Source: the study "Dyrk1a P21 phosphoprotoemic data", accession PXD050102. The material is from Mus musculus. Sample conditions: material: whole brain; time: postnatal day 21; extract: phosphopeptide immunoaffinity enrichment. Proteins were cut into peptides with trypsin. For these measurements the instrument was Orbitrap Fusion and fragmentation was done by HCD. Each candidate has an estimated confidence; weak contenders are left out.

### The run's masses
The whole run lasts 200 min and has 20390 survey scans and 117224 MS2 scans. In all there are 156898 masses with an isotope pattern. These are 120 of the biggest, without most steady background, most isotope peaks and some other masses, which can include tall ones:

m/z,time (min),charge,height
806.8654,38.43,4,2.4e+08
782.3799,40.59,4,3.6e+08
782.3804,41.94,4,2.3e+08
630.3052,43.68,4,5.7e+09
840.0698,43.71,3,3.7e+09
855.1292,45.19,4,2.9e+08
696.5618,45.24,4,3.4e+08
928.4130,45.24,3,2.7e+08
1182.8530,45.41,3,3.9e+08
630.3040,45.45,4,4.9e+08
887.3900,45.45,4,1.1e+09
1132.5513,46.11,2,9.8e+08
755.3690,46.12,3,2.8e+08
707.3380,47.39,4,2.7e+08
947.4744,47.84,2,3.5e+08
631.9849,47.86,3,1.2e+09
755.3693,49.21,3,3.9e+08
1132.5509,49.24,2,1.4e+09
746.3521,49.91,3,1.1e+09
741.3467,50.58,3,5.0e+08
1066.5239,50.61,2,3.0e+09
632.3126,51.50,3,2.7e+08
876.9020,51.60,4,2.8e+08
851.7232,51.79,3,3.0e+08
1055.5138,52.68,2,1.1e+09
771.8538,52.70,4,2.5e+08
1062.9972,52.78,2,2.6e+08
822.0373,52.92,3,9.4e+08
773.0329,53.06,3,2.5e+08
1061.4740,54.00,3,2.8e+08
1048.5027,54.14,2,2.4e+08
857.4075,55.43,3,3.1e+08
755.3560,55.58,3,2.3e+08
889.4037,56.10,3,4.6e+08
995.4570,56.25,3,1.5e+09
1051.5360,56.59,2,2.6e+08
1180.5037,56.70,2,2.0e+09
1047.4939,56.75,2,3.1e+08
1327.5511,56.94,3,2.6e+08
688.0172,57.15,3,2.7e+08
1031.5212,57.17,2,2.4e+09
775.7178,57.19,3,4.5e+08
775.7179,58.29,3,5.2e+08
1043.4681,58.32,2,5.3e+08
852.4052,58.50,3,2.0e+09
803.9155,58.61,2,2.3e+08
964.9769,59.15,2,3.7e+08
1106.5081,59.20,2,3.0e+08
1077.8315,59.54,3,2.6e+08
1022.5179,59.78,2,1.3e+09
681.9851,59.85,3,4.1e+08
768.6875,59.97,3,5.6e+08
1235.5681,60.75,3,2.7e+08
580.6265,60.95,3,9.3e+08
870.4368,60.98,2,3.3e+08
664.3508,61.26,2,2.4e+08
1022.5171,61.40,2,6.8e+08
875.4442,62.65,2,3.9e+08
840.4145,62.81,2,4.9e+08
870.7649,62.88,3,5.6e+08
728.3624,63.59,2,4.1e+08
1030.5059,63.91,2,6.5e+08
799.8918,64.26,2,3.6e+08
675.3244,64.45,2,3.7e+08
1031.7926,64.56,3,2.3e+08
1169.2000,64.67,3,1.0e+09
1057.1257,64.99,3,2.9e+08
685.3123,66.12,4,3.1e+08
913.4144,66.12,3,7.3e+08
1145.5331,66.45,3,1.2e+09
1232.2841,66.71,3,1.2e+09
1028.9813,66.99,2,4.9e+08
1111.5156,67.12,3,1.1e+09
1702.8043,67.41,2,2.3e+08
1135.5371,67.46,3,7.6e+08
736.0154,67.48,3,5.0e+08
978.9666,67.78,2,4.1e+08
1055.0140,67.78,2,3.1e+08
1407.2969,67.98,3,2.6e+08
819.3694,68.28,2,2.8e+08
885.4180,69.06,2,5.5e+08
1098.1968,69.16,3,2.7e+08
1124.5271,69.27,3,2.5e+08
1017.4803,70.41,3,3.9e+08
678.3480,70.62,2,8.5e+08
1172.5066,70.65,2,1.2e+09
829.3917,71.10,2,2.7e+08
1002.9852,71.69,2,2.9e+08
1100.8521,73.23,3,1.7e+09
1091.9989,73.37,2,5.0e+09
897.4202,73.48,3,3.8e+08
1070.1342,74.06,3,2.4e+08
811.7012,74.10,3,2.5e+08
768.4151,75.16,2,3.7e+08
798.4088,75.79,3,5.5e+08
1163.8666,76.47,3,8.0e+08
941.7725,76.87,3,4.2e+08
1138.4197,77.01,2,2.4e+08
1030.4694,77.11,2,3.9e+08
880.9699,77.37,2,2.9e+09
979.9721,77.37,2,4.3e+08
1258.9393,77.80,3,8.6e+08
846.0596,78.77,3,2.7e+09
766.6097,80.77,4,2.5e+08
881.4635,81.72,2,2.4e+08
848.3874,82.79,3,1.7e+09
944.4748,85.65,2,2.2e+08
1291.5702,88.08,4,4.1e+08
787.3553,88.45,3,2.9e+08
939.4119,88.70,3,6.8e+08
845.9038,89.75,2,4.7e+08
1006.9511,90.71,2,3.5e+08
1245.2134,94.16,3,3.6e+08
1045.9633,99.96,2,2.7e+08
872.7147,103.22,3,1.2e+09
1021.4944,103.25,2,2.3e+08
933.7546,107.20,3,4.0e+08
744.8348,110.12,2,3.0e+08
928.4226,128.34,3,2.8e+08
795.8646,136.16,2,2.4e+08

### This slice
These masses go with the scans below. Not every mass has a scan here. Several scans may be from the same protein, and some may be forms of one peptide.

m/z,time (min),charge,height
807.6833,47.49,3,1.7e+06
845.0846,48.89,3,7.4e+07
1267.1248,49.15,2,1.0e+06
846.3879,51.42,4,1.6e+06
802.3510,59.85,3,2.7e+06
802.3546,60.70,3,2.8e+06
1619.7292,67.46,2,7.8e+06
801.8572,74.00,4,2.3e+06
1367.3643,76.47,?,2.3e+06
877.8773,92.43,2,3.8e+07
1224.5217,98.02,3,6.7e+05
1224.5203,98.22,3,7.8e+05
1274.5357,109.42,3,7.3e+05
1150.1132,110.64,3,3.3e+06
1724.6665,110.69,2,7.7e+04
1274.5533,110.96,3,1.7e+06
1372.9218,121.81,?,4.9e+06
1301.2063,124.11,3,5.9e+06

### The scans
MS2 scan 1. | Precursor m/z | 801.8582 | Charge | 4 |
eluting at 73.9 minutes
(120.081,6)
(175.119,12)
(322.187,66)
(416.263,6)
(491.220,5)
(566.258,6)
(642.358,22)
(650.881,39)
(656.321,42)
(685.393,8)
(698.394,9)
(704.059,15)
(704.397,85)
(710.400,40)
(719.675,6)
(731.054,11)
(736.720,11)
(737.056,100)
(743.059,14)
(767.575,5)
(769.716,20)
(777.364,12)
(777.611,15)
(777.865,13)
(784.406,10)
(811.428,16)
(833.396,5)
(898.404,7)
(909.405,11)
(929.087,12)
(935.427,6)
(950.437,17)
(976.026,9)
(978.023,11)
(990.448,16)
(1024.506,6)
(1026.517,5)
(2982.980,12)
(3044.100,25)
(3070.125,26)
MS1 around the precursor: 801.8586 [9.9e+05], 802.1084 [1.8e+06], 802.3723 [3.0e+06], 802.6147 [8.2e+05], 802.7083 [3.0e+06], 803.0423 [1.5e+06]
Annotation: y1 +R at 175.12; y2 +F at 322.19; y4 +ED at 566.26; y10(2+) at 656.32; b6 at 950.44; b13-H3PO4(2+) at 898.40; precursor-H3PO4(4+) at 777.36; immonium F at 120.08; precursor-H3PO4(4+) 13C at 777.61; precursor-H3PO4(4+) 13C2 at 777.87
Proposed peptides:
#1 [TMTpro]-QASDEDFRTS[Phospho]QEDLRYPTDEDFR: 35%
#2 [TMTpro]-QASDEDFRT[Phospho]SQEDLRYPTDEDFR: 20%
#3 anything else: 45%
The fragments leave the site open.

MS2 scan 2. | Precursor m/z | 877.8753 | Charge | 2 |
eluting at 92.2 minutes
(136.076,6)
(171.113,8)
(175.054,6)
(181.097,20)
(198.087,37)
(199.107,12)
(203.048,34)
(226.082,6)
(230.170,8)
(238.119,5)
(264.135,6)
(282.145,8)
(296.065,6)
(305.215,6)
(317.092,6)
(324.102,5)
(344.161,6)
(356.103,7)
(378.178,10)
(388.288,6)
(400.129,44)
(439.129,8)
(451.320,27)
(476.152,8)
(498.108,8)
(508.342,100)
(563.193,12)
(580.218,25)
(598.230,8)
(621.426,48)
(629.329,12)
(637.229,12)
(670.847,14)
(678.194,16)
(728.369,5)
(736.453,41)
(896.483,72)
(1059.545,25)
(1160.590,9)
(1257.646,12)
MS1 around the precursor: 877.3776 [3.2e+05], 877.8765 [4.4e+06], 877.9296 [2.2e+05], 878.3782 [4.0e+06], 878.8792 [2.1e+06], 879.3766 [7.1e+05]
Annotation: y1 +K[TMTpro] at 451.32; y2 +G at 508.34; y3 +L at 621.43; y4 +D at 736.45; y5 +C[Carbamidomethyl] at 896.48; y6 +Y at 1059.55; y7 +T at 1160.59; y8 +P at 1257.65; y8(2+) at 629.33; b1 +[Acetyl]-C[Carbamidomethyl] at 203.05; b2 +N at 317.09; b3 +T[Phospho] at 498.11; y9-H3PO4(2+) at 670.85; b3-H3PO4 at 400.13; b5-H3PO4 at 598.23; b5-H2O at 678.19; a1 at 175.05; internal LG at 171.11; internal PT-H2O at 181.10; internal PT at 199.11; internal NT[Phospho] at 296.07; internal YC[Carbamidomethyl] at 324.10; internal YC[Carbamidomethyl]D at 439.13; internal PTYC[Carbamidomethyl]D at 637.23; immonium Y at 136.08; intact tag at 305.22
Proposed peptides:
#1 [Acetyl]-C[Carbamidomethyl]NT[Phospho]PTYC[Carbamidomethyl]DLGK[TMTpro]: 99%

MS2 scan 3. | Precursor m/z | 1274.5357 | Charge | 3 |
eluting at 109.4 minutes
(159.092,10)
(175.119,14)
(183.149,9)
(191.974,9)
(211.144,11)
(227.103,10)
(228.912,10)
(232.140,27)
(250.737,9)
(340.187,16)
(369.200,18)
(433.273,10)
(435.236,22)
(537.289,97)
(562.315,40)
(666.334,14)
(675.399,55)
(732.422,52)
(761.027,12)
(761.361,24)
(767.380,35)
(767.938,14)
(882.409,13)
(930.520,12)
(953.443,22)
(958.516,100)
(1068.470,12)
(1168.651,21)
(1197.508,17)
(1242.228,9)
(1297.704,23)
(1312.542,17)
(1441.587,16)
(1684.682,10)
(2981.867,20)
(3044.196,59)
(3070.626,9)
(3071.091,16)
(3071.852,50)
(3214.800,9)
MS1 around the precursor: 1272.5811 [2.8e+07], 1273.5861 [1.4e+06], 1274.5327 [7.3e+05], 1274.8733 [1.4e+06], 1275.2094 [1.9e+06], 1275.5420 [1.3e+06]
Annotation: y1 +R at 175.12; y2 +G at 232.14; y3 +H at 369.20; y5 +PA at 537.29; y6 +E at 666.33; y7 +T at 767.38; y8 +D at 882.41; y9 +A at 953.44; y10 +D at 1068.47; y11 +E at 1197.51; y12 +D at 1312.54; y13 +E at 1441.59; y15 +GW at 1684.68; b2 +[TMTpro]-GA at 433.27; b3 +E at 562.32; b4 +L at 675.40; b5 +G at 732.42; b7 +PE at 958.52; b9 +PL at 1168.65; b10 +E at 1297.70; a7 at 930.52; internal PL-CO at 183.15; internal PL at 211.14; internal PE at 227.10; internal EPL at 340.19; immonium W at 159.09
Proposed peptides:
#1 [TMTpro]-GAELGPEPLELS[Phospho]DSGDDAGWEDEDADTEPAHGR: 50%
#2 [TMTpro]-GAELGPEPLELSDS[Phospho]GDDAGWEDEDADTEPAHGR: 40%
The fragments leave the site open.

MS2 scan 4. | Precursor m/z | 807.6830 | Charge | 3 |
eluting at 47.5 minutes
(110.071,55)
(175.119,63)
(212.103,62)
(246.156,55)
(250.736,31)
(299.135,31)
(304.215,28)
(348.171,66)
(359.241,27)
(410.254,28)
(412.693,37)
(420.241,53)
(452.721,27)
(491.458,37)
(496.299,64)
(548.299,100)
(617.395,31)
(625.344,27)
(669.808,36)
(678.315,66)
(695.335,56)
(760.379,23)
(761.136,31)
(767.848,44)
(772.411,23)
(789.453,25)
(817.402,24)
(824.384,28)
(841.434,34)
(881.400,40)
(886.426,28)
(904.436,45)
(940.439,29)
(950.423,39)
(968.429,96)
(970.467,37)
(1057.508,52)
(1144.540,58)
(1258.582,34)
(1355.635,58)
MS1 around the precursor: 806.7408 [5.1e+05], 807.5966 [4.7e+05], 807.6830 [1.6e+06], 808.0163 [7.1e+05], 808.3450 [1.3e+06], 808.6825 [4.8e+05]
Annotation: y1 +R at 175.12; y2 +A at 246.16; y3 +I at 359.24; y4 +H at 496.30; y5 +E at 625.34; y6 +F at 772.41; b1 +[TMTpro]-D at 420.24; b2 +Q at 548.30; b3 +M[Oxidation] at 695.34; b4 +E at 824.38; b5 +G at 881.40; b6 +S at 968.43; y7-H3PO4 at 841.43; y8-H3PO4 at 970.47; y9-H3PO4 at 1057.51; y10-H3PO4 at 1144.54; y11-H3PO4 at 1258.58; y12-H3PO4 at 1355.64; b3-NH3 at 678.32; b4-CH4SO at 760.38; b5-CH4SO at 817.40; b6-CH4SO at 904.44; b6-H2O at 950.42; a6 at 940.44; internal PN at 212.10; internal SPN at 299.14; immonium H at 110.07
Proposed peptides:
#1 [TMTpro]-DQM[Oxidation]EGSPNSSES[Phospho]FEHIAR: 98%

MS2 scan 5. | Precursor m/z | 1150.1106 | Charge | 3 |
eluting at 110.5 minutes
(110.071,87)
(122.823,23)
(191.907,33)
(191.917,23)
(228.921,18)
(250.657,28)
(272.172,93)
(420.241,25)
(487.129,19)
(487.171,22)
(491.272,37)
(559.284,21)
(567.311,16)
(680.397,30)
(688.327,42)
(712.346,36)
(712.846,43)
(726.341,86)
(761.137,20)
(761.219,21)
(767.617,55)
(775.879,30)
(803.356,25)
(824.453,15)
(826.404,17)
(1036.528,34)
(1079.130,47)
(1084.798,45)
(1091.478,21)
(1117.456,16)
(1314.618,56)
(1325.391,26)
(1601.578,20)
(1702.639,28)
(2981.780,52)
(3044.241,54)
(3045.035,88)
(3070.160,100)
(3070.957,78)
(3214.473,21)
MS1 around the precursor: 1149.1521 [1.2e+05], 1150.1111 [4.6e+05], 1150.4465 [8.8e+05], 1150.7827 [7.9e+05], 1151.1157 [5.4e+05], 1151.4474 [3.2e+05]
Annotation: y2 +PR at 272.17; y5 +TGE at 559.28; y6 +E at 688.33; y7 +D at 803.36; b1 +[TMTpro]-D at 420.24; b2 +F at 567.31; b3 +L at 680.40; b5 +SG at 824.45; b7 +PD at 1036.53; b9 +YD at 1314.62; b10(2+) +H at 726.34; b11(2+) +V at 775.88; b12(2+) +T at 826.40; precursor-H3PO4(3+) at 1117.46; immonium H at 110.07
Proposed peptides:
#1 [TMTpro]-DFLSGPDYDHVTGS[Phospho]DS[Phospho]EEDDDETGEPR: 90%

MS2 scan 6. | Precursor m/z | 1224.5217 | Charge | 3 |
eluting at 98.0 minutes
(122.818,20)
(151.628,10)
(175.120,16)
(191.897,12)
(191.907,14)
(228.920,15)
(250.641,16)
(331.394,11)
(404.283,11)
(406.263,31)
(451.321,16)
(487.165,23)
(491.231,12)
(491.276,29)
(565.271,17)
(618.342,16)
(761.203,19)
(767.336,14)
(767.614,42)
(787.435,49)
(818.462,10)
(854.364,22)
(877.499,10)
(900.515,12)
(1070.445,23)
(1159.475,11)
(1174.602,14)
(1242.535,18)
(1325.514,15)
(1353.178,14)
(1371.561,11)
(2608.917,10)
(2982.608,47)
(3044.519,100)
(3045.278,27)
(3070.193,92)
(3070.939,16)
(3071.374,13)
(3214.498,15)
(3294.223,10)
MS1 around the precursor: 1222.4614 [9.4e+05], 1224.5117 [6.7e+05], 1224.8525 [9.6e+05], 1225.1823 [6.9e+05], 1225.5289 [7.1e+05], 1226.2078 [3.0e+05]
Annotation: y1 +R at 175.12; y4 +FNE at 565.27; y6 +SD at 767.34; y7 +S at 854.36; y9 +SE at 1070.45; y11 +TA at 1242.54; y12 +E at 1371.56; b1 +[TMTpro]-T at 406.26; b3 +PD at 618.34; b5 +LS at 818.46; b8 +NQN at 1174.60
Proposed peptides:
#1 [TMTpro]-TPDLSNQNSS[Phospho]DQANEEWETASESSDFNER: 45%
#2 [TMTpro]-TPDLSNQNS[Phospho]SDQANEEWETASESSDFNER: 40%
The fragments leave the site open.

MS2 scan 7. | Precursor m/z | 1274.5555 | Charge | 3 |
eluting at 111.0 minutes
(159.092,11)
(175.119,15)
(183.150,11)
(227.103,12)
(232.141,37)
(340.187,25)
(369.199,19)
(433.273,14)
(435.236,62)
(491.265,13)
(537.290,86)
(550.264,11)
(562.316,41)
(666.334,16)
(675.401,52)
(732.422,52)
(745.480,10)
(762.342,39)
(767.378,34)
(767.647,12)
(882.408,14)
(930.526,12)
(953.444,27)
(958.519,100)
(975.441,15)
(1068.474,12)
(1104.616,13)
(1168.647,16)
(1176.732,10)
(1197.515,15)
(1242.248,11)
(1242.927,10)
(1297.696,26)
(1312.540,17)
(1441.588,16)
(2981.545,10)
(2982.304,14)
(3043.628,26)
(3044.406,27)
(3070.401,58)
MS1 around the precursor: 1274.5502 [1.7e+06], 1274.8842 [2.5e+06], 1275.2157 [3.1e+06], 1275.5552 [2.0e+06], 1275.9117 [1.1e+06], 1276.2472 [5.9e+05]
Annotation: y1 +R at 175.12; y2 +G at 232.14; y3 +H at 369.20; y5 +PA at 537.29; y6 +E at 666.33; y7 +T at 767.38; y8 +D at 882.41; y9 +A at 953.44; y10 +D at 1068.47; y11 +E at 1197.52; y12 +D at 1312.54; y13 +E at 1441.59; b2 +[TMTpro]-GA at 433.27; b3 +E at 562.32; b4 +L at 675.40; b5 +G at 732.42; b7 +PE at 958.52; b9 +PL at 1168.65; b10 +E at 1297.70; a7 at 930.53; internal PE at 227.10; internal EPL at 340.19; immonium W at 159.09
Proposed peptides:
#1 [TMTpro]-GAELGPEPLELS[Phospho]DSGDDAGWEDEDADTEPAHGR: 55%
#2 [TMTpro]-GAELGPEPLELSDS[Phospho]GDDAGWEDEDADTEPAHGR: 45%
The fragments leave the site open.

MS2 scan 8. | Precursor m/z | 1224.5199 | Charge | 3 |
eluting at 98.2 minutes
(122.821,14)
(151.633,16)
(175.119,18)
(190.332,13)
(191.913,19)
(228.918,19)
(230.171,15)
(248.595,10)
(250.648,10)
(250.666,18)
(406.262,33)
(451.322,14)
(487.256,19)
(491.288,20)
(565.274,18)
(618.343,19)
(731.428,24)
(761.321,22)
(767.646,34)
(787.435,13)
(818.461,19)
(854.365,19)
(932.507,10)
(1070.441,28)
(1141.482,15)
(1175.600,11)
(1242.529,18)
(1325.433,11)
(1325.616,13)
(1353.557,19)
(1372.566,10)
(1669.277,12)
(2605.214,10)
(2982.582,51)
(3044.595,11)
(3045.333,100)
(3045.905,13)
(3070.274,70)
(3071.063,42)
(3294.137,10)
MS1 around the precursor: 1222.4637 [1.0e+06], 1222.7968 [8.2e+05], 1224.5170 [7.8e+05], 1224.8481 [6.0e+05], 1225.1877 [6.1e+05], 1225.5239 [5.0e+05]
Annotation: y1 +R at 175.12; y4 +FNE at 565.27; y7 +SSD at 854.37; y9 +SE at 1070.44; y10 +A at 1141.48; y11 +T at 1242.53; b1 +[TMTpro]-T at 406.26; b3 +PD at 618.34; b4 +L at 731.43; b5 +S at 818.46; b6 +N at 932.51; y12-H2O at 1353.56
Proposed peptides:
#1 [TMTpro]-TPDLSNQNS[Phospho]SDQANEEWETASESSDFNER: 50%
#2 [TMTpro]-TPDLSNQNSS[Phospho]DQANEEWETASESSDFNER: 35%
The fragments leave the site open.

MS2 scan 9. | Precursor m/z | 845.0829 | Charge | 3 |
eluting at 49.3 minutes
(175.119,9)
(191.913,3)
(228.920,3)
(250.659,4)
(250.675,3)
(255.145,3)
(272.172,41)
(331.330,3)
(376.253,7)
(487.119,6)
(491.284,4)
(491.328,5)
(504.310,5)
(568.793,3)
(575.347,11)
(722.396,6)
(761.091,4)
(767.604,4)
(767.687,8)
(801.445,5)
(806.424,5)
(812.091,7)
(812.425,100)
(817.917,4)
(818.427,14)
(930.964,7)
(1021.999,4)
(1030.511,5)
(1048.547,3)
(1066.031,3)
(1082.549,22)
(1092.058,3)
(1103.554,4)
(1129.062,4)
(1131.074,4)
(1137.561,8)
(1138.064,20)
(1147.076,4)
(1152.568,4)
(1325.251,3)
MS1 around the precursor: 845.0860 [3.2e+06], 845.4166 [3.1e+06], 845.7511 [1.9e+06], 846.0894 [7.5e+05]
Annotation: y1 +R at 175.12; y2 +P at 272.17; b1 +[TMTpro]-A at 376.25; b2 +Q at 504.31; b3 +A at 575.35; b5 +PE at 801.45; y2-NH3 at 255.15; y8-H3PO4 at 722.40; y11-H3PO4(2+) at 568.79; y15-H3PO4(2+) at 817.92; y17-H3PO4(2+) at 930.96; y19-H3PO4(2+) at 1030.51; b18-H3PO4(2+) at 1082.55; b19-H3PO4(2+) at 1131.07; precursor-H3PO4(3+) at 812.43
Proposed peptides:
#1 [TMTpro]-AQAPELQQEEERPGAVGS[Phospho]PR: 90%

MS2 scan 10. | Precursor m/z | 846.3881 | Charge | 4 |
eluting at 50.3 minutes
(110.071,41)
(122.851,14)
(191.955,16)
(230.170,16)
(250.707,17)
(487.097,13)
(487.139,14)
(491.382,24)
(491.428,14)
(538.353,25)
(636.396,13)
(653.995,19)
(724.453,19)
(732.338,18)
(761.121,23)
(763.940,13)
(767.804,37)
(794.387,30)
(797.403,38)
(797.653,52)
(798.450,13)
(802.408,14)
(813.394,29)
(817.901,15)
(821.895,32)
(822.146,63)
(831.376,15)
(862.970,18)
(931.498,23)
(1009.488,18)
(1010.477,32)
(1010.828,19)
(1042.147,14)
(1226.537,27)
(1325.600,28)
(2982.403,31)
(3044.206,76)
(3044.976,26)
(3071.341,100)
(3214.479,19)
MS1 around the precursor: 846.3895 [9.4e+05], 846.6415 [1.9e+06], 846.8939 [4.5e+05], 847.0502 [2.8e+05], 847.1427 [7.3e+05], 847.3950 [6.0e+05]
Annotation: y2 +SK[TMTpro] at 538.35; y4 +SV at 724.45; y6(2+) +K[TMTpro]D at 636.40; b5 at 794.39; b9 at 1226.54; b10 +V at 1325.60; y9-H3PO4(2+) at 763.94; precursor-H3PO4(4+) at 821.90; immonium H at 110.07; precursor-H3PO4(4+) 13C at 822.15
Proposed peptides:
#1 [TMTpro]-GSETDTDSEVHES[Phospho]AS[Phospho]DK[TMTpro]DSVSK[TMTpro]: 90%

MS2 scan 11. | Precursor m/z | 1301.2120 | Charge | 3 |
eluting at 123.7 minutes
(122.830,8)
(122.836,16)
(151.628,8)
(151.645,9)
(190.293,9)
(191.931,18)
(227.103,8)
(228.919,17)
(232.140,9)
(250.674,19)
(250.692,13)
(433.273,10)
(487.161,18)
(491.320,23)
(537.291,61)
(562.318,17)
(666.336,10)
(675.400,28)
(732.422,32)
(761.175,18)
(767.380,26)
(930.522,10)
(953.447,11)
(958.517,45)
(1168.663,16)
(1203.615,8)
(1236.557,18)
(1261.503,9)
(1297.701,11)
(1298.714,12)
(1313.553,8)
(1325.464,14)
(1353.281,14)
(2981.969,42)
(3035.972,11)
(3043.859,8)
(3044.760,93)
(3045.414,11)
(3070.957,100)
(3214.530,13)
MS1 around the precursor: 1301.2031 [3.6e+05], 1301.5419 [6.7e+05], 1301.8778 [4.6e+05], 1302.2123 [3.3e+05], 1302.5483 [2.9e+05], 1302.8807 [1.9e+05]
Annotation: y2 +GR at 232.14; y5 +PAH at 537.29; y6 +E at 666.34; y7 +T at 767.38; y9 +AD at 953.45; b2 +[TMTpro]-GA at 433.27; b3 +E at 562.32; b4 +L at 675.40; b5 +G at 732.42; b7 +PE at 958.52; b9 +PL at 1168.66; b10 +E at 1297.70; a7 at 930.52; b10 13C at 1298.71
Proposed peptides:
#1 [TMTpro]-GAELGPEPLELS[Phospho]DS[Phospho]GDDAGWEDEDADTEPAHGR: 90%

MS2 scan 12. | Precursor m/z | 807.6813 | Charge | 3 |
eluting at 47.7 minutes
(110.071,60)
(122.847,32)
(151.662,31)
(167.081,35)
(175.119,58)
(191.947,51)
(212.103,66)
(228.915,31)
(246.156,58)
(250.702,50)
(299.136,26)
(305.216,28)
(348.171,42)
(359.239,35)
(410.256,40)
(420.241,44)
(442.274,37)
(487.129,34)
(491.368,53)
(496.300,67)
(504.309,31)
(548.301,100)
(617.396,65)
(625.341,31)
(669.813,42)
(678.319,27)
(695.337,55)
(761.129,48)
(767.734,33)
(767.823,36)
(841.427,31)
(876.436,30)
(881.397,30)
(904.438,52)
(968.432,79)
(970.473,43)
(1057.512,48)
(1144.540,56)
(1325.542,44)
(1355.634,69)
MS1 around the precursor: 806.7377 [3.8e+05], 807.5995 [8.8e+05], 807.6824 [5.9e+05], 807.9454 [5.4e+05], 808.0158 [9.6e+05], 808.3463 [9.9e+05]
The same precursor as scan 4 and at about the same time. The peaks in common include scan 4's b3, b5, b6, y1, y2, y3, y4 and y5.
Annotation: y1 +R at 175.12; y2 +A at 246.16; y3 +I at 359.24; y4 +H at 496.30; y5 +E at 625.34; b1 +[TMTpro]-D at 420.24; b2 +Q at 548.30; b3 +M[Oxidation] at 695.34; b5 +EG at 881.40; b6 +S at 968.43; y7-H3PO4 at 841.43; y8-H3PO4 at 970.47; y9-H3PO4 at 1057.51; y10-H3PO4 at 1144.54; y12-H3PO4 at 1355.63; b6-CH4SO at 904.44; internal PN at 212.10; internal SPN at 299.14; immonium H at 110.07; intact tag at 305.22
Proposed peptides:
#1 [TMTpro]-DQM[Oxidation]EGSPNSSES[Phospho]FEHIAR: 95%

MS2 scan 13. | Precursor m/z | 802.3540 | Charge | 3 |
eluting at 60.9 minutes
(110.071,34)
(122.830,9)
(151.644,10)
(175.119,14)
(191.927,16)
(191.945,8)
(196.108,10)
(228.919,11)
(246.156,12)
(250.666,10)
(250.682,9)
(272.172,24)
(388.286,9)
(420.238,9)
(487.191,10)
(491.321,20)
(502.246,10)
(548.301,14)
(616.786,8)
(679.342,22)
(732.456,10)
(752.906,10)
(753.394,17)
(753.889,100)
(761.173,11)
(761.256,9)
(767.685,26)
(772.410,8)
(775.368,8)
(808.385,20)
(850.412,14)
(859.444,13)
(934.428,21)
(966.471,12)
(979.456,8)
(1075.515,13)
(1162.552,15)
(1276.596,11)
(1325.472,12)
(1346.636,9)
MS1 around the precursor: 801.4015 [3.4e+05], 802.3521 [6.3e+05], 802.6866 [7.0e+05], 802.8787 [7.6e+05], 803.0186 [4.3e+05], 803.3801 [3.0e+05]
Against scan 12, the neutral mass is about 15.98 Da lighter. Shared peaks include scan 12's b1, b2, y1 and y2. Moved by the same mass: that scan's b3 to 679.34.
Annotation: y1 +R at 175.12; y2 +A at 246.16; y6 at 772.41; y7 +S at 859.44; y9 +SE at 1075.52; y10 +S at 1162.55; y11 +N at 1276.60; b1 +[TMTpro]-D at 420.24; b2 +Q at 548.30; b3 +M at 679.34; b4 +E at 808.39; b6-H3PO4 at 934.43; immonium H at 110.07
Proposed peptides:
#1 [TMTpro]-DQMEGS[Phospho]PNSSESFEHIAR: 99%

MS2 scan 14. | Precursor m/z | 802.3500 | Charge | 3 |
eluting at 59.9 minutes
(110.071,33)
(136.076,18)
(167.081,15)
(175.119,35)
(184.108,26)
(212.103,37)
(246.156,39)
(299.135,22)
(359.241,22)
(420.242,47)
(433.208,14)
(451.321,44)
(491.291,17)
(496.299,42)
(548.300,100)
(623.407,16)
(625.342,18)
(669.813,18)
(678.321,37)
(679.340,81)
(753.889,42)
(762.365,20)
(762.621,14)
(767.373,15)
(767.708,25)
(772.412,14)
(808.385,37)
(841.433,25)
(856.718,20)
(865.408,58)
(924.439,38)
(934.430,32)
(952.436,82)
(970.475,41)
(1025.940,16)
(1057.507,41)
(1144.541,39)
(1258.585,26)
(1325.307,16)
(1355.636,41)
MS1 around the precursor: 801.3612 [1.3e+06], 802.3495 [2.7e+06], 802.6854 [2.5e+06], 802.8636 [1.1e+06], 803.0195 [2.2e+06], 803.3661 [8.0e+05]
Same precursor as scan 13. A modification may sit on another residue here, which would move the fragments between the two sites. The peaks in common include that scan's b1, b2, b3, b4, y1, y2 and y6.
Annotation: y1 +R at 175.12; y2 +A at 246.16; y3 +I at 359.24; y4 +H at 496.30; y5 +E at 625.34; y6 +F at 772.41; b1 +[TMTpro]-D at 420.24; b2 +Q at 548.30; b3 +M at 679.34; b4 +E at 808.39; b5 +G at 865.41; b6 +S at 952.44; y7-H3PO4 at 841.43; y8-H3PO4 at 970.48; y9-H3PO4 at 1057.51; y10-H3PO4 at 1144.54; y11-H3PO4 at 1258.59; y12-H3PO4 at 1355.64; y12-H3PO4(2+) at 678.32; b6-H2O at 934.43; a6 at 924.44; internal PN-CO at 184.11; internal PN at 212.10; internal SPN at 299.14; immonium H at 110.07
Proposed peptides:
#1 [TMTpro]-DQMEGSPNSSES[Phospho]FEHIAR: 98%

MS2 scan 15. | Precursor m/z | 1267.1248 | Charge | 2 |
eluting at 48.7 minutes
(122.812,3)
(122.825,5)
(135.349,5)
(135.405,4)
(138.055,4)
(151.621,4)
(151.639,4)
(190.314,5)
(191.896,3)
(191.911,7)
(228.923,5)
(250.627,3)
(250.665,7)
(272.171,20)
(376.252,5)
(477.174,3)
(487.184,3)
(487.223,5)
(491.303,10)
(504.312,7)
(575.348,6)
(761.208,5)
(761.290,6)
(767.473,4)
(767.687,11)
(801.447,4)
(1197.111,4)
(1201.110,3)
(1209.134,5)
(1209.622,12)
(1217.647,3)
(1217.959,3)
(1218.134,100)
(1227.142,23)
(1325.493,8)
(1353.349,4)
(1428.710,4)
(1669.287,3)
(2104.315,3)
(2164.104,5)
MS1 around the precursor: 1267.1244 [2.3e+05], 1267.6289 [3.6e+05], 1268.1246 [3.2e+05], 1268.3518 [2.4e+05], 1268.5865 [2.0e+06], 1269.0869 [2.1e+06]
Same neutral mass as scan 9, at another charge. The peaks in common include that scan's b1, b2, b3, b5 and y2.
Annotation: y2 +PR at 272.17; b1 +[TMTpro]-A at 376.25; b2 +Q at 504.31; b3 +A at 575.35; b5 +PE at 801.45; b10 at 1428.71; b18-H3PO4 at 2164.10; precursor-H3PO4(2+) at 1218.13
Proposed peptides:
#1 [TMTpro]-AQAPELQQEEERPGAVGS[Phospho]PR: 90%

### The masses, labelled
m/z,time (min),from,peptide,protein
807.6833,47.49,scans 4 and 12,[TMTpro]-DQM[Oxidation]EGSPNSSES[Phospho]FEHIAR,Prrc2c
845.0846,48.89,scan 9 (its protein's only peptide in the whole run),[TMTpro]-AQAPELQQEEERPGAVGS[Phospho]PR,Iqsec3 (rests on one peptide)
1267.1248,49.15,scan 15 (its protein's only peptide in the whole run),[TMTpro]-AQAPELQQEEERPGAVGS[Phospho]PR,Iqsec3 (rests on one peptide)
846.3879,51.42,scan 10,[TMTpro]-GSETDTDSEVHES[Phospho]AS[Phospho]DK[TMTpro]DSVSK[TMTpro],Prrc2c
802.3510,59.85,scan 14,[TMTpro]-DQMEGSPNSSES[Phospho]FEHIAR,Prrc2c
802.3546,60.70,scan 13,[TMTpro]-DQMEGS[Phospho]PNSSESFEHIAR,Prrc2c
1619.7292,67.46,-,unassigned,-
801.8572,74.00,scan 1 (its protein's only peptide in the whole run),[TMTpro]-QASDEDFRTS[Phospho]QEDLRYPTDEDFR (only a guess),"Rbm12b1, if the peptide is right (rests on one peptide)"
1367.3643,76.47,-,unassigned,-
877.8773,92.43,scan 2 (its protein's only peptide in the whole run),[Acetyl]-C[Carbamidomethyl]NT[Phospho]PTYC[Carbamidomethyl]DLGK[TMTpro],Vdac3 (rests on one peptide)
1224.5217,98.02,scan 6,[TMTpro]-TPDLSNQNSS[Phospho]DQANEEWETASESSDFNER (site uncertain),Prrc2c
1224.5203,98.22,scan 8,[TMTpro]-TPDLSNQNS[Phospho]SDQANEEWETASESSDFNER (site uncertain),Prrc2c
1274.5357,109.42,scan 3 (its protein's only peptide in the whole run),[TMTpro]-GAELGPEPLELS[Phospho]DSGDDAGWEDEDADTEPAHGR (site uncertain),Prmt3 (rests on one peptide)
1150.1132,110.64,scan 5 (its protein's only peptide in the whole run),[TMTpro]-DFLSGPDYDHVTGS[Phospho]DS[Phospho]EEDDDETGEPR,Syde1 (rests on one peptide)
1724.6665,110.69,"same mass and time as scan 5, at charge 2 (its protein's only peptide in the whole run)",[TMTpro]-DFLSGPDYDHVTGS[Phospho]DS[Phospho]EEDDDETGEPR,Syde1 (rests on one peptide)
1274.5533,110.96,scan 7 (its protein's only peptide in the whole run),[TMTpro]-GAELGPEPLELS[Phospho]DSGDDAGWEDEDADTEPAHGR (site uncertain),Prmt3 (rests on one peptide)
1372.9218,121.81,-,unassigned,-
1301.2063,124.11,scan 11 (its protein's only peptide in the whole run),[TMTpro]-GAELGPEPLELS[Phospho]DS[Phospho]GDDAGWEDEDADTEPAHGR,Prmt3 (rests on one peptide)

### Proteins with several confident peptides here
- Scans 4, 6, 8, 10, 12, 13 and 14: 3 peptides of Protein PRRC2C (Prrc2c, Q3TLH4). These scans cover residues 750-767, 1235-1256 and 1452-1480 of its 2846 residues.